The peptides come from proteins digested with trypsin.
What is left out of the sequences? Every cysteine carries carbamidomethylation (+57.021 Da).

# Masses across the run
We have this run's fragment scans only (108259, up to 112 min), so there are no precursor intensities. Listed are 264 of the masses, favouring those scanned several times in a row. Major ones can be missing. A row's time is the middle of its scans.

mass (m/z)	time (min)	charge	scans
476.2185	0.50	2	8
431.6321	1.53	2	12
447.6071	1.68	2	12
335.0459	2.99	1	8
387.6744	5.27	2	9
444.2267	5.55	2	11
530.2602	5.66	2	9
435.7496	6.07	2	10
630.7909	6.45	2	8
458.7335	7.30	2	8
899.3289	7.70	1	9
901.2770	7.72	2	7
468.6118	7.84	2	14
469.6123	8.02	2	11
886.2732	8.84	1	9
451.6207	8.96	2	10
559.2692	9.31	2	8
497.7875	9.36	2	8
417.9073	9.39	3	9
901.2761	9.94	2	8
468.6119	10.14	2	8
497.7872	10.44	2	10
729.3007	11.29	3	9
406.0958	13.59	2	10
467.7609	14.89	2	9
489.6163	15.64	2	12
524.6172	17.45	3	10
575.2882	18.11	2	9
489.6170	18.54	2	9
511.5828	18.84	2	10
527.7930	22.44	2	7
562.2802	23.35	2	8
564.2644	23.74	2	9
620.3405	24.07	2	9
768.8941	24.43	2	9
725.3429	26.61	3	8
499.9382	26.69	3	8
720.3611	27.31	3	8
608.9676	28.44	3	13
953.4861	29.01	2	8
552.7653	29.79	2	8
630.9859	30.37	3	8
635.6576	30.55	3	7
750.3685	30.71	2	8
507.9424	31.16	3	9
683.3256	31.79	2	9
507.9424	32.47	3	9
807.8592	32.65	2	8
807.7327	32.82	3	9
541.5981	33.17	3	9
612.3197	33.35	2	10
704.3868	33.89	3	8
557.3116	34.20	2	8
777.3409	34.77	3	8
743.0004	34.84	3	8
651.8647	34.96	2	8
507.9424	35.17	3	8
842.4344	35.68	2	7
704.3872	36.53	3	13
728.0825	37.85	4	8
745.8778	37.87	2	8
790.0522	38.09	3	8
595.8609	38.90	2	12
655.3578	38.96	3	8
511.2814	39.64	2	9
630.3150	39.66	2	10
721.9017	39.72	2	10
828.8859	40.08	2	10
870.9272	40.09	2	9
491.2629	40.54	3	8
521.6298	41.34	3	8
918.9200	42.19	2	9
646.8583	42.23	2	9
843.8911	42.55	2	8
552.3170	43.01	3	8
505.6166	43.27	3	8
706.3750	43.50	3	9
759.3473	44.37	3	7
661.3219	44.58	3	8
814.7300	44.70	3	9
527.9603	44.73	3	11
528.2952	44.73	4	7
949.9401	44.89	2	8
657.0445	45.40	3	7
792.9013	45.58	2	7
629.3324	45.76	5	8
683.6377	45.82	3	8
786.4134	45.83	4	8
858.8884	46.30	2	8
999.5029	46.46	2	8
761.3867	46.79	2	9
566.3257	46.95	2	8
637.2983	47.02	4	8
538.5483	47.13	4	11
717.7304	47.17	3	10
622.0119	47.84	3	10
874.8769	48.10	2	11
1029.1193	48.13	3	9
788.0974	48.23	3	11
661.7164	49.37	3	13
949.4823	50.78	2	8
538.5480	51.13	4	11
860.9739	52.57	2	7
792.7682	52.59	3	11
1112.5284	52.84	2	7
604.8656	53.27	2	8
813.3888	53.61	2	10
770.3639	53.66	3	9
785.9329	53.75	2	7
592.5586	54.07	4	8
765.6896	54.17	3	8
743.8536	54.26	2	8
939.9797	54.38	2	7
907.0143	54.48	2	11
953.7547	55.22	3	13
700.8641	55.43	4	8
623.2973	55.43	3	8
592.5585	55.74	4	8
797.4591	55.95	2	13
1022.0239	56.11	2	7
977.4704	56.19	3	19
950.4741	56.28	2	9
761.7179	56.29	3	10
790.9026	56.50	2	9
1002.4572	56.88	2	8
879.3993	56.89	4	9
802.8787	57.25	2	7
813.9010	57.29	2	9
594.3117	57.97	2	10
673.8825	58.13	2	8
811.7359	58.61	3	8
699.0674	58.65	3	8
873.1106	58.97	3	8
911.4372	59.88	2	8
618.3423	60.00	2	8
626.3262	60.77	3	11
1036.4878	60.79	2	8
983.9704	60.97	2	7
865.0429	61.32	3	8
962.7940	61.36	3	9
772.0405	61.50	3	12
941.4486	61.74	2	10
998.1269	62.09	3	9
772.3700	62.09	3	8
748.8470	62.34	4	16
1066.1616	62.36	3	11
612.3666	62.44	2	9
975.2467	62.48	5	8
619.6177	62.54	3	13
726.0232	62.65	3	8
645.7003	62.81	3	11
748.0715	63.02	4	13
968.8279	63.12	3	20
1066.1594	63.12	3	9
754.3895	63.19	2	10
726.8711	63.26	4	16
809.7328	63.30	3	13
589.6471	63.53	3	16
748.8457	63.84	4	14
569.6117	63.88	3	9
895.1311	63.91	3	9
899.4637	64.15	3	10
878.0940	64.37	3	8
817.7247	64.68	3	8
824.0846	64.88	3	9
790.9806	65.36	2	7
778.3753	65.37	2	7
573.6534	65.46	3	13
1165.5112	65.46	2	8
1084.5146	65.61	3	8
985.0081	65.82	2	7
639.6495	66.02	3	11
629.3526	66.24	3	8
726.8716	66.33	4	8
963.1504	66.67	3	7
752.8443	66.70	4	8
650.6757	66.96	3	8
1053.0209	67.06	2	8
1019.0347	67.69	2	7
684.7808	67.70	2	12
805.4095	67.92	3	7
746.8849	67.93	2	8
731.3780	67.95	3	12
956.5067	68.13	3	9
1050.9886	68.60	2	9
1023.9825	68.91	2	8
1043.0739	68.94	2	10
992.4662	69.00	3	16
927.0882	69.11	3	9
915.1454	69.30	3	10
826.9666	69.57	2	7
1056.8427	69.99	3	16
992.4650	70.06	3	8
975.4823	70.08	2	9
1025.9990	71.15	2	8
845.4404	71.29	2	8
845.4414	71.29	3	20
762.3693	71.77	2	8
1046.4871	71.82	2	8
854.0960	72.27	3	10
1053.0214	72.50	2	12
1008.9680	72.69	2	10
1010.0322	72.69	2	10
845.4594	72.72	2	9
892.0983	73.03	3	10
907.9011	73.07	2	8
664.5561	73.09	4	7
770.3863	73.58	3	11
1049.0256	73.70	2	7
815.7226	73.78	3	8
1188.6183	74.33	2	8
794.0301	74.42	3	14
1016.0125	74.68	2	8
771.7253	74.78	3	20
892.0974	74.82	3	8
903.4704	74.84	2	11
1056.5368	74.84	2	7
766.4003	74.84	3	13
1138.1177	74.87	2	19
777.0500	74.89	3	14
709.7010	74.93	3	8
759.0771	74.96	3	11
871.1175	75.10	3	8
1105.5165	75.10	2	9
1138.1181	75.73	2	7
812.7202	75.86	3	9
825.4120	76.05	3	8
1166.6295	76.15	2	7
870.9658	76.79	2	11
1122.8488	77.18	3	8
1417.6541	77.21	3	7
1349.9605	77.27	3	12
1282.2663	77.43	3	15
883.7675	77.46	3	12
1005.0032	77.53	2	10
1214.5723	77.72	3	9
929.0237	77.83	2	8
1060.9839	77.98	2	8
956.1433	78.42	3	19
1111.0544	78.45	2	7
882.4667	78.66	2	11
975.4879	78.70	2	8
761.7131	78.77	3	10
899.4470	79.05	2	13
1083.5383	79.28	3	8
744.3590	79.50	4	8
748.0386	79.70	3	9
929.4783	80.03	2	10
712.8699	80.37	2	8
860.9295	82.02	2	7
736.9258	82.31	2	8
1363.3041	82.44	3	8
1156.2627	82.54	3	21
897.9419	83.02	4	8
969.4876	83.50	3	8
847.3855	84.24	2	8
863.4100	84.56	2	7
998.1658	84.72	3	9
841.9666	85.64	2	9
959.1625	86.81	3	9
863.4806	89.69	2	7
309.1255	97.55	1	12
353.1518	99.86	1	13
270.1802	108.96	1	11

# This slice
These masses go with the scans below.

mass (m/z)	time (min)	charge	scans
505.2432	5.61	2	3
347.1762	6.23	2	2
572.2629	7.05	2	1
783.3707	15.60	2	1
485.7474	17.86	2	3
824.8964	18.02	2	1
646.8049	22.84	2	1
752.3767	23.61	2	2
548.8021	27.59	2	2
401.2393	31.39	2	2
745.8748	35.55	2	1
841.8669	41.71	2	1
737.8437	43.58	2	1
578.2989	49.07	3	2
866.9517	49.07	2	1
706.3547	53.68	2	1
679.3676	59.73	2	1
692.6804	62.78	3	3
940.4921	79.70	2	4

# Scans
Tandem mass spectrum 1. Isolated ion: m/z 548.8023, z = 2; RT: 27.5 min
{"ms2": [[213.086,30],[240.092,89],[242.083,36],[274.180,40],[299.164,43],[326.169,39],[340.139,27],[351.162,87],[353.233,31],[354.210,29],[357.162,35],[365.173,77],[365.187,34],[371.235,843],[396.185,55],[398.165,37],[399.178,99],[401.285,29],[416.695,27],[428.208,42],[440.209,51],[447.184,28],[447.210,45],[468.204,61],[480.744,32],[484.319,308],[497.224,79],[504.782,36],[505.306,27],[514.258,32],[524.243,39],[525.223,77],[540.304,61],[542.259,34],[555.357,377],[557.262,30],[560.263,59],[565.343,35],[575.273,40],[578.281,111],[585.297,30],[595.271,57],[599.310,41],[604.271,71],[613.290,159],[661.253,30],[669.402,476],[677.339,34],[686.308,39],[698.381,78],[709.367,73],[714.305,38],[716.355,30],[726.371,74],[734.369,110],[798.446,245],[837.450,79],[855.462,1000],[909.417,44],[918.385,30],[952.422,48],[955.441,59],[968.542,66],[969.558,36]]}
Matched peaks: 274.18 y2, 371.24 y3, 484.32 y4, 555.36 y5, 669.40 y6, 798.45 y7, 855.46 y8, 968.54 y9, 299.16 b4, 428.21 b5, 542.26 b6, 613.29 b7, 726.37 b8, 354.21 y3-NH3, 837.45 y8-H2O, 504.78 y10-NH3++, 524.24 b6-H2O, 525.22 b6-NH3, 595.27 b7-H2O, 514.26 a6, 585.30 a7, 698.38 a8
Likeliest peptide: AGIGENAIPVR
Chance of being right: 99%

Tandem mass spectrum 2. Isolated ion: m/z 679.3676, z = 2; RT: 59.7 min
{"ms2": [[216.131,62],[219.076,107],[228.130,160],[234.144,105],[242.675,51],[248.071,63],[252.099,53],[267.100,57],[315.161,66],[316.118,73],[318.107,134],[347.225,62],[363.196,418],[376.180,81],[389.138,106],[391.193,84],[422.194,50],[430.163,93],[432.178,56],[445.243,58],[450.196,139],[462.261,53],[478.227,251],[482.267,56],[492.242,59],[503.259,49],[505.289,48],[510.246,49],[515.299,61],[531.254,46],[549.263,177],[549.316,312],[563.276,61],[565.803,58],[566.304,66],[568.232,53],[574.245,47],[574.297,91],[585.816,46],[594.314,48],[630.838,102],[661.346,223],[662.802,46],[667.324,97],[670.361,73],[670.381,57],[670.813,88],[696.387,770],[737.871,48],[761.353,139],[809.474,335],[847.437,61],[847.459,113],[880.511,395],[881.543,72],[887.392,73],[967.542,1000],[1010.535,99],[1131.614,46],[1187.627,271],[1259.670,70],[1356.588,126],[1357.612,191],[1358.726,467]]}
Matched peaks: 234.14 y2, 347.23 y3, 549.32 y5, 696.39 y6, 809.47 y7, 880.51 y8, 967.54 y9, 565.80 y10++, 1187.63 y11, 594.31 y11++, 228.13 b3, 391.19 b4, 478.23 b5, 549.26 b6, 216.13 y2-H2O, 531.25 b6-H2O, 670.36 precursor-H2O++, 566.30 y10++ isotope
Likeliest peptide: VAGYSALFTTLSK
Chance of being right: 99%

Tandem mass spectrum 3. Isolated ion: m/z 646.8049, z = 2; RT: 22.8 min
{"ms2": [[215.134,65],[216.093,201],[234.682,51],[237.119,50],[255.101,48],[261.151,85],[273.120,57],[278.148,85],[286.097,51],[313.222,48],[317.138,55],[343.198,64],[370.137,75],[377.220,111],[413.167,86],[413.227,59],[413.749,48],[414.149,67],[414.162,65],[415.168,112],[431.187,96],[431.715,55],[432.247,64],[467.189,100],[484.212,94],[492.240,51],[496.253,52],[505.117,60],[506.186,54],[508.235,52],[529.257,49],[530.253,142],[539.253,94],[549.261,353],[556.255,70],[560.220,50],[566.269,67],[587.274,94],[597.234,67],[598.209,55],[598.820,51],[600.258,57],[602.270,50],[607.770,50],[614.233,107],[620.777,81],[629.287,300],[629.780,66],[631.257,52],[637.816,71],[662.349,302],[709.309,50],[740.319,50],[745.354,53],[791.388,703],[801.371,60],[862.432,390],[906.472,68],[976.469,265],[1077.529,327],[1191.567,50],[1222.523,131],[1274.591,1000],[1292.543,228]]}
Matched peaks: 278.15 y2, 377.22 y3, 492.24 y4, 549.26 y5, 662.35 y6, 791.39 y7, 862.43 y8, 431.72 y8++, 976.47 y9, 1077.53 y10, 539.25 y10++, 1191.57 y11, 216.09 b2, 317.14 b3, 431.19 b4, 631.26 b6, 801.37 b8, 530.25 y10-H2O++, 587.27 y11-H2O++, 413.17 b4-H2O, 414.16 b4-NH3, 484.21 b5-H2O, 614.23 b6-NH3, 637.82 precursor-H2O++
Likeliest peptide: TNTNAEIGDVMK
Chance of being right: 99%

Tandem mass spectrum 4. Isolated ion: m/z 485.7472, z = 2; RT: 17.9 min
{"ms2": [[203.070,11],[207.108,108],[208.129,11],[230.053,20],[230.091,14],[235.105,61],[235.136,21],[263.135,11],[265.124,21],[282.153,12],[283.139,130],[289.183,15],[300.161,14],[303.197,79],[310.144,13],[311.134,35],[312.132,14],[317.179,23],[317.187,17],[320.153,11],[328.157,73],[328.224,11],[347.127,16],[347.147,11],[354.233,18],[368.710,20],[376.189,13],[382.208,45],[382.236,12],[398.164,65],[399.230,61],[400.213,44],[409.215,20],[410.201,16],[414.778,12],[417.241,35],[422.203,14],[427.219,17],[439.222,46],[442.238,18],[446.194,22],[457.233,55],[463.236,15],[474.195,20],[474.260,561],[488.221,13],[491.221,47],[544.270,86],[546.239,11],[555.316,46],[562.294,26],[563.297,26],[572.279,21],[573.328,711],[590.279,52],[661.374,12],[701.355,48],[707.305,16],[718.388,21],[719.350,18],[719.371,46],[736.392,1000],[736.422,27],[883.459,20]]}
Matched peaks: 303.20 y3, 417.24 y4, 474.26 y5, 573.33 y6, 736.39 y7, 883.46 y8, 442.24 y8++, 235.11 b2, 398.16 b3, 399.23 y4-H2O, 400.21 y4-NH3, 457.23 y5-NH3, 719.37 y7-NH3, 707.31 b7-H2O, 207.11 a2, 263.14 int(YV), 283.14 int(FY-CO), 311.13 int(FY), 328.16 int(VGNG), 410.20 int(FYV)
Likeliest peptide: SFYVGNGVK
Chance of being right: 95%

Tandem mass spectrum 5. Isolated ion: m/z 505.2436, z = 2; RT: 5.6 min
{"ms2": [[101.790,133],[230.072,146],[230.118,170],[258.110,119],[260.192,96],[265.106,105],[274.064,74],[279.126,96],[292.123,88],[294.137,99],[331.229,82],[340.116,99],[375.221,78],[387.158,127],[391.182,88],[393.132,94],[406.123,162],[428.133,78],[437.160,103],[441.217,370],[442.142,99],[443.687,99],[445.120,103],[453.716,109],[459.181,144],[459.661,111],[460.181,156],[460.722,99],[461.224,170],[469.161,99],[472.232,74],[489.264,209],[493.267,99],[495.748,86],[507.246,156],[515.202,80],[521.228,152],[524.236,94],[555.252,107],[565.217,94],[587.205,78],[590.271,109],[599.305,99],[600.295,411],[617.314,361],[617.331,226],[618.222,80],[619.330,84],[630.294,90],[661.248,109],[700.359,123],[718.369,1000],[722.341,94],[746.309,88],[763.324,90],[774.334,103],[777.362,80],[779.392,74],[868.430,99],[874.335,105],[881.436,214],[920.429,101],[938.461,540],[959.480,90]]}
Matched peaks: no assignments
Likeliest peptide: no reliable match

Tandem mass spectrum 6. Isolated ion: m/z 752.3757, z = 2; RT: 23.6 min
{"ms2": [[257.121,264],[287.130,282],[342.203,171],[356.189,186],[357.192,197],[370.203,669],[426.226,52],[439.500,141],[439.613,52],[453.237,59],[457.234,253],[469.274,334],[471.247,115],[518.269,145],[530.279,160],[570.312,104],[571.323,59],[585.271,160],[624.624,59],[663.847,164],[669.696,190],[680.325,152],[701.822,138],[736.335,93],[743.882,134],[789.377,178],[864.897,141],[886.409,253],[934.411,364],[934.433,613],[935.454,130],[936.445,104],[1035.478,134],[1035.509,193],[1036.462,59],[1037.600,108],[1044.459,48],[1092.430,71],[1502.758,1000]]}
Matched peaks: 518.27 y5, 736.34 y7, 934.43 y9, 1035.48 y10, 257.12 b3, 370.20 b4, 469.27 b5, 570.31 b6
Likeliest peptide: ANAIVTPTMSGNTAR
Chance of being right: 90%

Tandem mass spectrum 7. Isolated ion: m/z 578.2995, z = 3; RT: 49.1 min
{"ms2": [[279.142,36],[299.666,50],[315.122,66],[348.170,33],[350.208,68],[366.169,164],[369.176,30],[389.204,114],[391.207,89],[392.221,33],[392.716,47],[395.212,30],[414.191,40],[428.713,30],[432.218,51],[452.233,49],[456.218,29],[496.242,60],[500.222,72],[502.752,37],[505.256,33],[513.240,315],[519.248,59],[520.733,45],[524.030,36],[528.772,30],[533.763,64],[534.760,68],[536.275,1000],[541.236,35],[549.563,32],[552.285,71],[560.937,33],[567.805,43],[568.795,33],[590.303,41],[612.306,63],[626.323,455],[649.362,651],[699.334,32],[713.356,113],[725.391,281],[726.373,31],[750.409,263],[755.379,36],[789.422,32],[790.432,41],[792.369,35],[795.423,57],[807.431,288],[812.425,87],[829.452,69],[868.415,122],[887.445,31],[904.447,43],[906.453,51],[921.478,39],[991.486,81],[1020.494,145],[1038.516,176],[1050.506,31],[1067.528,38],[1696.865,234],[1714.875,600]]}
Matched peaks: 536.28 y4, 649.36 y5, 750.41 y6, 807.43 y7, 921.48 y8, 366.17 b3, 513.24 b4, 626.32 b5, 725.39 b6, 812.43 b7, 519.25 y4-NH3, 789.42 y7-H2O, 395.21 y7-H2O++, 904.45 y8-NH3, 452.23 y8-H2O++, 991.49 y9-NH3, 496.24 y9-NH3++, 348.17 b3-H2O, 533.76 b10-H2O++, 590.30 b11-H2O++
Likeliest peptide: LDHFIVSNGTLFNQK
Chance of being right: 99%

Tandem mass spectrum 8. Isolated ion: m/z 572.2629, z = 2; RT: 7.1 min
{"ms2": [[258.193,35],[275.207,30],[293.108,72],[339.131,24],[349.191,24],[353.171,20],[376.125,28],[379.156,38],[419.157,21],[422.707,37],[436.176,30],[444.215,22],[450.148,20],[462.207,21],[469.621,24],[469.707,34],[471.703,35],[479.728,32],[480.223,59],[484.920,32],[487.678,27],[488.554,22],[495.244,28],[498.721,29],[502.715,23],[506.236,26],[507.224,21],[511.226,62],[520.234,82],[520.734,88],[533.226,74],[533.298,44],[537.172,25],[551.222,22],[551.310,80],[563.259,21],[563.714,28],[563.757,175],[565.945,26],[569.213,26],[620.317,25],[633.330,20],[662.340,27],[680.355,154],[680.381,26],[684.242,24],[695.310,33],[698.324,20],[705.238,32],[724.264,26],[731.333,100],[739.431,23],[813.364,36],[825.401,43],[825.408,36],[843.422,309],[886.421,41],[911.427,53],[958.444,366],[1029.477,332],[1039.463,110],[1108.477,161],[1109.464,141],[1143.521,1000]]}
Matched peaks: 275.21 y2, 551.31 y4, 680.36 y5, 843.42 y6, 958.44 y7, 479.73 y7++, 1029.48 y8, 533.30 y4-H2O, 662.34 y5-H2O, 825.41 y6-H2O, 506.24 y8-H2O++, 705.24 b6-NH3, 563.26 precursor-H2O++, 563.76 precursor-NH3++, 1143.52 precursor
Likeliest peptide: NADYEEFKK
Chance of being right: 95%

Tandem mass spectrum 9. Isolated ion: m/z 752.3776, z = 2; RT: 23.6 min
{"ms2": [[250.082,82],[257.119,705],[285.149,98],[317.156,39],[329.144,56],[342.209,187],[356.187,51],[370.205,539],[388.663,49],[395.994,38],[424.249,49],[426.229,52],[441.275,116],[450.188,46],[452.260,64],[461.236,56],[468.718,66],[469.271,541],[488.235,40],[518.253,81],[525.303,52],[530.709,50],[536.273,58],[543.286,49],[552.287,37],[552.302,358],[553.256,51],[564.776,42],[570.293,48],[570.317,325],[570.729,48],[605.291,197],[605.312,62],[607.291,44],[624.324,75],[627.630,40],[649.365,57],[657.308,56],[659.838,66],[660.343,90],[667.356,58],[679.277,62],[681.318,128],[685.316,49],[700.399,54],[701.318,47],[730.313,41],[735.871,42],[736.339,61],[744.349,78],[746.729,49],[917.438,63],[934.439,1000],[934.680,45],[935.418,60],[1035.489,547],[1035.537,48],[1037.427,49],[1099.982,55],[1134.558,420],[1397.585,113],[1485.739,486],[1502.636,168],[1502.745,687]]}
Same precursor as scan 6 and at about the same time. Recurring here: scan 6's b3, b4, b5, b6, y7, y9 and y10.
Matched peaks: 605.29 y6, 736.34 y7, 934.44 y9, 1035.49 y10, 518.25 y10++, 1134.56 y11, 624.32 y12++, 659.84 y13++, 257.12 b3, 370.21 b4, 469.27 b5, 570.32 b6, 649.37 b7-H2O, 660.34 y13++ isotope
Likeliest peptide: ANAIVTPTMSGNTAR
Chance of being right: 99%

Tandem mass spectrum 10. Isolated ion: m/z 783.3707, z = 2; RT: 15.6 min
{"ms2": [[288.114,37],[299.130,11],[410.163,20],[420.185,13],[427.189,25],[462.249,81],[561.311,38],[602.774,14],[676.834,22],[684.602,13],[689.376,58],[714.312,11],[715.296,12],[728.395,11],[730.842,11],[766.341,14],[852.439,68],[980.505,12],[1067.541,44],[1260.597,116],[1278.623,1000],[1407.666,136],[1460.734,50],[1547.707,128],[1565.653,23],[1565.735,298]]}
Matched peaks: 462.25 y4, 561.31 y5, 689.38 y6, 852.44 y7, 980.51 y8, 1067.54 y9, 1278.62 y11, 1407.67 y12, 288.11 b3, 714.31 b7, 1260.60 y11-H2O, 730.84 y13-H2O++, 1565.74 precursor, 299.13 int(PNS), 420.19 int(QYQ), 427.19 int(PNSQ)
Likeliest peptide: SAEPNSQYQVDTVK
Chance of being right: 99%

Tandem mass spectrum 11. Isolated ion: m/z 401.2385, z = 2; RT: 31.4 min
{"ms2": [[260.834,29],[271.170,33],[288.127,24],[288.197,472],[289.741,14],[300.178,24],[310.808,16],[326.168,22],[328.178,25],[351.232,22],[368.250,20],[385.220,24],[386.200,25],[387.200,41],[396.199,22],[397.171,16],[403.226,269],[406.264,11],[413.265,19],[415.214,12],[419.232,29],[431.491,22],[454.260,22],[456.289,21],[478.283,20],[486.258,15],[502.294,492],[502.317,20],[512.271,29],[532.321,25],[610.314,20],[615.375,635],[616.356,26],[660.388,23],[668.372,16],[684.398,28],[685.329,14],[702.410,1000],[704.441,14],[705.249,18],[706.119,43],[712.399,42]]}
Matched peaks: 288.20 y2, 403.23 y3, 502.29 y4, 615.38 y5, 702.41 y6, 271.17 y2-NH3, 385.22 y3-H2O, 386.20 y3-NH3, 684.40 y6-H2O, 415.21 int(SIVD)
Likeliest peptide: VSIVDLR
Chance of being right: 45%
Runners-up: VSLVDLR [45%]

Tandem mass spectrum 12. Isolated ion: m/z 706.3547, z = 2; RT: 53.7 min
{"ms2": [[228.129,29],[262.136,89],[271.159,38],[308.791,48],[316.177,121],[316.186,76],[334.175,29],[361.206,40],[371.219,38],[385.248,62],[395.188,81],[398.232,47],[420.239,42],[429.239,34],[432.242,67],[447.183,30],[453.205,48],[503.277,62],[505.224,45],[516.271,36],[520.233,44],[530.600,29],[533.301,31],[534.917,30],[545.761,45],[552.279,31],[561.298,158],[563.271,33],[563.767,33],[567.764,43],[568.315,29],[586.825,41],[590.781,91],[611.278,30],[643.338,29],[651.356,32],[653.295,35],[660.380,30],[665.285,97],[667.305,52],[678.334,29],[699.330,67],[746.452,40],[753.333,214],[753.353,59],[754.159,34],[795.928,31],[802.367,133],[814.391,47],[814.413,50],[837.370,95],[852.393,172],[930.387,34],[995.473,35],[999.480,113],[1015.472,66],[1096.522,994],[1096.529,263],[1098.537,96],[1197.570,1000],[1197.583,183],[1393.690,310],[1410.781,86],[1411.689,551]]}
Matched peaks: 262.14 y2, 361.21 y3, 432.24 y4, 503.28 y5, 999.48 y9, 1096.53 y10, 1197.58 y11, 316.19 b3, 590.78 y11-NH3++
Likeliest peptide: TITPDAYFAAVDK
Chance of being right: 90%

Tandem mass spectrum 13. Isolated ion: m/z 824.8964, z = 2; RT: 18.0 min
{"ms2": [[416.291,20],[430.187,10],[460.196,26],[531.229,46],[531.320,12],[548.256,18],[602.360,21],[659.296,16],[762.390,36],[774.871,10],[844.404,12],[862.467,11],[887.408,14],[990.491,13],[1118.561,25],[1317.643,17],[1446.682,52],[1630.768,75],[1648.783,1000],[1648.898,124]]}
Matched peaks: 416.29 y3, 531.32 y4, 602.36 y5, 762.39 y6, 990.49 y8, 1118.56 y9, 1317.64 y11, 1446.68 y12, 460.20 b4, 531.23 b5, 659.30 b6, 887.41 b8, 1648.78 precursor
Likeliest peptide: TTEQAQEVCADIRK
Chance of being right: 99%

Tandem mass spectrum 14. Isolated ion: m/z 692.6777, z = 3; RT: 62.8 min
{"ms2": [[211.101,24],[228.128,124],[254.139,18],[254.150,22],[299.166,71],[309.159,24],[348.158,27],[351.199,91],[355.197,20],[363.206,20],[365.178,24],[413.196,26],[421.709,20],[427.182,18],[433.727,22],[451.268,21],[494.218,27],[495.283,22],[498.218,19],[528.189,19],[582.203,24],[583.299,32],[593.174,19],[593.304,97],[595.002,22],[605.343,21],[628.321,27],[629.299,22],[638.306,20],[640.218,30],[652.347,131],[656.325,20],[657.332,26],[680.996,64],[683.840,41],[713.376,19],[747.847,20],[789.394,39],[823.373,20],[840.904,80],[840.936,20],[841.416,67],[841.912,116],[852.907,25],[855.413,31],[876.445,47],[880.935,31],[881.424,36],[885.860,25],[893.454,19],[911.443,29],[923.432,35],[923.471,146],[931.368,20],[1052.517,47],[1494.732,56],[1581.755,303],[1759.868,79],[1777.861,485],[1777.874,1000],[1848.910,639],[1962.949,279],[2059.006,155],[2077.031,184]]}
Matched peaks: 652.35 y4, 433.73 y6++, 923.47 y7, 1052.52 y8, 583.30 y9++, 1494.73 y12, 1581.76 y13, 840.90 y14++, 1777.87 y15, 1848.91 y16, 1962.95 y17, 299.17 b3, 911.44 b9, 1759.87 y15-H2O, 880.94 y15-NH3++, 823.37 b8-NH3, 893.45 b9-H2O, 355.20 int(APVS)
Likeliest peptide: LNAPVSEEALEGVDKYWR
Chance of being right: 99%

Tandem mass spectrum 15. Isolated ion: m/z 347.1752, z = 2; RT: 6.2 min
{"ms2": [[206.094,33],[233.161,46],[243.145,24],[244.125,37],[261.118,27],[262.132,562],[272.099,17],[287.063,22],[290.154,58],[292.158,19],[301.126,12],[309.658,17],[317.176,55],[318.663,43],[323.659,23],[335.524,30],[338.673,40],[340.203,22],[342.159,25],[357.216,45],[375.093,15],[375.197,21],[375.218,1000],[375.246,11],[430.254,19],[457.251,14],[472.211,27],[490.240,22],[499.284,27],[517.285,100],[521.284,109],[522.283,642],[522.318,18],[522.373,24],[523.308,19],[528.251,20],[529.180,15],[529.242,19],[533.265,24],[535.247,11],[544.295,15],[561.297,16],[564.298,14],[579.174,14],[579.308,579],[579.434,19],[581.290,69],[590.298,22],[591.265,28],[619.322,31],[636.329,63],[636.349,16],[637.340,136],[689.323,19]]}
Matched peaks: 375.22 y3, 522.28 y4, 579.31 y5, 636.33 y6, 244.13 y2-H2O, 357.22 y3-H2O, 561.30 y5-H2O, 301.13 b4-H2O, 529.24 b6-H2O, 338.67 precursor-NH3++
Likeliest peptide: GGGFIDK
Chance of being right: 70%

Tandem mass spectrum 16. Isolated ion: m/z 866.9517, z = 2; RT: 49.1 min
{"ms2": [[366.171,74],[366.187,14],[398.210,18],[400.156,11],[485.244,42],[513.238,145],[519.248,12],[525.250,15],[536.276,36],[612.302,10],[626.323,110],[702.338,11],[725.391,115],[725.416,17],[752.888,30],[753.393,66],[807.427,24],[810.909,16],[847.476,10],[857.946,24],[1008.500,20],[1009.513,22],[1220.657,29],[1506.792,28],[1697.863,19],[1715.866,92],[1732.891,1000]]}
Same neutral mass as scan 7, in a different charge state and at about the same time. The peaks in common include that scan's b3, b4, b5, b6, y4 and y7.
Matched peaks: 536.28 y4, 807.43 y7, 1008.50 y9, 1220.66 y11, 752.89 y13++, 366.17 b3, 513.24 b4, 626.32 b5, 725.39 b6, 519.25 y4-NH3, 485.24 a4, 857.95 precursor-H2O++, 1732.89 precursor, 400.16 int(DHF)
Likeliest peptide: LDHFIVSNGTLFNQK
Chance of being right: 99%

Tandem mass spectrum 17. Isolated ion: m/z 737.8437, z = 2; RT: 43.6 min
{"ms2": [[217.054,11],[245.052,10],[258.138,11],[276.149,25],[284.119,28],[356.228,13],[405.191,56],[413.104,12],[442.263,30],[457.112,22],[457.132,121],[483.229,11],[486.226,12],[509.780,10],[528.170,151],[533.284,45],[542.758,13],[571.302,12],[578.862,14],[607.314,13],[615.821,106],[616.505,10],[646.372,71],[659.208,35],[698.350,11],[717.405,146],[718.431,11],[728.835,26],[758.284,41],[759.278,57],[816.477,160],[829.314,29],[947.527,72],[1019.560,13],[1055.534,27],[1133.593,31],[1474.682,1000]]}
Matched peaks: no assignments
Likeliest peptide: no confident match

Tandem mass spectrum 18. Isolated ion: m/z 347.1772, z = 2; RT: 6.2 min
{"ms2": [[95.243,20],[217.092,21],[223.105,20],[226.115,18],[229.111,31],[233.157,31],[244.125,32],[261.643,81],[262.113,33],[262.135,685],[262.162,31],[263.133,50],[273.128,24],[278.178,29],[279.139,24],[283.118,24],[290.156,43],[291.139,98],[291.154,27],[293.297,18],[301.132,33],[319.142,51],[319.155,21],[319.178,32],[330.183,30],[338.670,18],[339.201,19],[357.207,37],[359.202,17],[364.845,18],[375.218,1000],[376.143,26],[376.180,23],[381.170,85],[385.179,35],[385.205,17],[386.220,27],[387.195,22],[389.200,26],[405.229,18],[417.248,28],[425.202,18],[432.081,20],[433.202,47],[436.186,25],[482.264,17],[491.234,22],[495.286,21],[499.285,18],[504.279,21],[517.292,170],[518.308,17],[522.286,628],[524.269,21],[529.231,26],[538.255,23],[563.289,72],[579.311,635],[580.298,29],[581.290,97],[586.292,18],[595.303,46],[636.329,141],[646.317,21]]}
Matched peaks: 262.14 y2, 375.22 y3, 522.29 y4, 261.64 y4++, 579.31 y5, 290.16 y5++, 636.33 y6, 319.14 b4, 244.13 y2-H2O, 357.21 y3-H2O, 504.28 y4-H2O, 301.13 b4-H2O, 529.23 b6-H2O, 291.14 a4, 338.67 precursor-NH3++, 376.18 int(FID), 433.20 int(GFID)
Likeliest peptide: GGGFIDK
Chance of being right: 98%

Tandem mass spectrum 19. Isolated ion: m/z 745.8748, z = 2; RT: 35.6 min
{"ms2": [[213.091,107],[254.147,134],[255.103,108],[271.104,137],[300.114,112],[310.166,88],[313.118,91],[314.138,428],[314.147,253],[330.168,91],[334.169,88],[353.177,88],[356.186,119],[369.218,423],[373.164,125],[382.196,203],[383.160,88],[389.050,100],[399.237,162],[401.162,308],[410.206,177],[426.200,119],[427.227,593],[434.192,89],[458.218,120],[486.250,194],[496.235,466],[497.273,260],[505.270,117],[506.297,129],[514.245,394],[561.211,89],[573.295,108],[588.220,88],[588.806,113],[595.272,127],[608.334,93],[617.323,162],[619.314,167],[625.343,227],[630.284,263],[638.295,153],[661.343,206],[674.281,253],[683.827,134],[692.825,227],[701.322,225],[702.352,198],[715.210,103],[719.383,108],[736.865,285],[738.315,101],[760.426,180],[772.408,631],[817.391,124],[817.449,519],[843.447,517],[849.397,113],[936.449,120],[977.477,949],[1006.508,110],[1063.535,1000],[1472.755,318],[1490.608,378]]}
Matched peaks: 760.43 y7, 817.45 y8, 977.48 y9, 702.35 y13++, 300.11 b3, 401.16 b4, 514.25 b5, 674.28 b6, 383.16 b4-H2O, 496.24 b5-H2O, 486.25 a5, 736.87 precursor-H2O++
Likeliest peptide: SPDTICGTVSNIAR
Chance of being right: 90%

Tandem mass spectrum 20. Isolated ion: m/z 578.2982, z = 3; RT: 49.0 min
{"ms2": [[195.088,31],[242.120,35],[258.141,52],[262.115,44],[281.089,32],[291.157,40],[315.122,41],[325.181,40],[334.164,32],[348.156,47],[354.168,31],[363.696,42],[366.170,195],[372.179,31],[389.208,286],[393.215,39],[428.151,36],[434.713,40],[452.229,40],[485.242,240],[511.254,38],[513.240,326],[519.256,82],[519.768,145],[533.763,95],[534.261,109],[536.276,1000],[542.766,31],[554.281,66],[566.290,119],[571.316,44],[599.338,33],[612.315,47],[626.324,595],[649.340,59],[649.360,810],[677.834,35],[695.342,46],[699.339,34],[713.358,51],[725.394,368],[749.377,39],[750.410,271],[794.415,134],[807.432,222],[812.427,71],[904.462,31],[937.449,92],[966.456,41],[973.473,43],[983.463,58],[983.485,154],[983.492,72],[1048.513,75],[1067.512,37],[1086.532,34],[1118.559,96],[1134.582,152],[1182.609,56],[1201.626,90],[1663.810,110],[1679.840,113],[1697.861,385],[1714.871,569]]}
The same precursor as scan 7 and at about the same time. Recurring here: that scan's b4, b5, b6, b7, y4, y5, y6 and y7.
Matched peaks: 389.21 y3, 536.28 y4, 649.36 y5, 325.18 y5++, 750.41 y6, 807.43 y7, 554.28 y10++, 366.17 b3, 513.24 b4, 626.32 b5, 725.39 b6, 812.43 b7, 983.49 b9, 542.77 b10++, 258.14 y2-NH3, 372.18 y3-NH3, 519.26 y4-NH3, 904.46 y8-NH3, 452.23 y8-H2O++, 794.42 b7-H2O, 966.46 b9-NH3, 1067.51 b10-NH3, 533.76 b10-H2O++, 534.26 b10-NH3++, 262.12 int(FN)
Likeliest peptide: LDHFIVSNGTLFNQK
Chance of being right: 99%

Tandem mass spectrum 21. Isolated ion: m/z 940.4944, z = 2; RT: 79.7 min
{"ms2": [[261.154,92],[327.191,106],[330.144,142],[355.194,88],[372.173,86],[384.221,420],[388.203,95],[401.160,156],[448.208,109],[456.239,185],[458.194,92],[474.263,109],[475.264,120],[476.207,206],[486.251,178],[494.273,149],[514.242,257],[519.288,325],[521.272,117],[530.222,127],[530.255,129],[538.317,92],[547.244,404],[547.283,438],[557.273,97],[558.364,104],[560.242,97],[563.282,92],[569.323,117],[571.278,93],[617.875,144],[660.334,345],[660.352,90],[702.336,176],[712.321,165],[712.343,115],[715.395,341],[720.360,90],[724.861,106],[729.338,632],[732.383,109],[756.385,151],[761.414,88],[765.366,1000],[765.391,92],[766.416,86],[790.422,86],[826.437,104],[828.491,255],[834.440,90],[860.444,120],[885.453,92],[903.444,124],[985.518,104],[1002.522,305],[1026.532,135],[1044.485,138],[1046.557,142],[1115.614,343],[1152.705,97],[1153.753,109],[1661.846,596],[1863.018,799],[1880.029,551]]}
Matched peaks: 765.37 y7, 384.22 b4, 547.28 b5, 903.44 b9, 1002.52 b10, 1115.61 b11, 1661.85 b16, 860.44 y8-H2O, 530.26 b5-NH3, 885.45 b9-H2O, 985.52 b10-NH3, 519.29 a5, 456.24 int(PSTAV), 476.21 int(PYSQ), 547.24 int(PYSQA), 569.32 int(PSTAVL), 660.33 int(PYSQAL)
Likeliest peptide: NVLGYPSTAVLPYSQALS
Chance of being right: 80%

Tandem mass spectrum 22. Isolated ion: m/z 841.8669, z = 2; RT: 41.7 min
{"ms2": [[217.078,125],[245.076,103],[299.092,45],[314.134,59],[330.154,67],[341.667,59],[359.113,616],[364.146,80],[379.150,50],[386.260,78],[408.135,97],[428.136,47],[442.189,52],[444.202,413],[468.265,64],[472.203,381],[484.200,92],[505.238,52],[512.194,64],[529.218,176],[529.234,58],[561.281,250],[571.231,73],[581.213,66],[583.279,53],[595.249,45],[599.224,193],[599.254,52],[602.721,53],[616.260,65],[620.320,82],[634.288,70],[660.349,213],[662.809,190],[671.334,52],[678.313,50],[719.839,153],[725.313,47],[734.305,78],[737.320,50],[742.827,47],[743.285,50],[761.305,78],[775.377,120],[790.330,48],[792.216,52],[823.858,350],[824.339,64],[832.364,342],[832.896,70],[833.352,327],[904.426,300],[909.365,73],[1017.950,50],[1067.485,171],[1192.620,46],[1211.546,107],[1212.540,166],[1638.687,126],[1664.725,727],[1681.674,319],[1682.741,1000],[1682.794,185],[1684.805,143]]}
Matched peaks: 561.28 y5, 660.35 y6, 775.38 y7, 904.43 y8, 1067.49 y9, 1211.55 y11, 662.81 y12++, 719.84 y13++, 245.08 b2, 359.11 b3, 472.20 b4, 529.22 b5, 616.26 b6, 444.20 y8-NH3++, 512.19 b5-NH3, 599.22 b6-NH3, 761.31 b7-H2O, 217.08 a2, 833.35 precursor-NH3++, 1682.74 precursor, 408.14 int(YED)
Likeliest peptide: DENLGSYEDVDEAVK
Chance of being right: 99%

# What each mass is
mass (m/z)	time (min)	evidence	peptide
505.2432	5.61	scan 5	unknown
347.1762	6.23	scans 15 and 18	GGGFIDK
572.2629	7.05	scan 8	NADYEEFKK
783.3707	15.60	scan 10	SAEPNSQYQVDTVK
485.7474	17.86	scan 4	SFYVGNGVK
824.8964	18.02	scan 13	TTEQAQEVCADIRK
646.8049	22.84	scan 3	TNTNAEIGDVMK
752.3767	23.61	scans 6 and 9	ANAIVTPTMSGNTAR
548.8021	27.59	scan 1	AGIGENAIPVR
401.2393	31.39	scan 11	VSIVDLR (I or L uncertain)
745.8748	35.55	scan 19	SPDTICGTVSNIAR
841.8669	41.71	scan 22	DENLGSYEDVDEAVK
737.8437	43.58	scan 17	unknown
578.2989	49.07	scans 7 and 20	LDHFIVSNGTLFNQK
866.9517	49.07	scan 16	LDHFIVSNGTLFNQK
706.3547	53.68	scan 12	TITPDAYFAAVDK
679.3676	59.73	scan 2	VAGYSALFTTLSK
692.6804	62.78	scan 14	LNAPVSEEALEGVDKYWR
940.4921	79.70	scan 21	NVLGYPSTAVLPYSQALS (uncertain)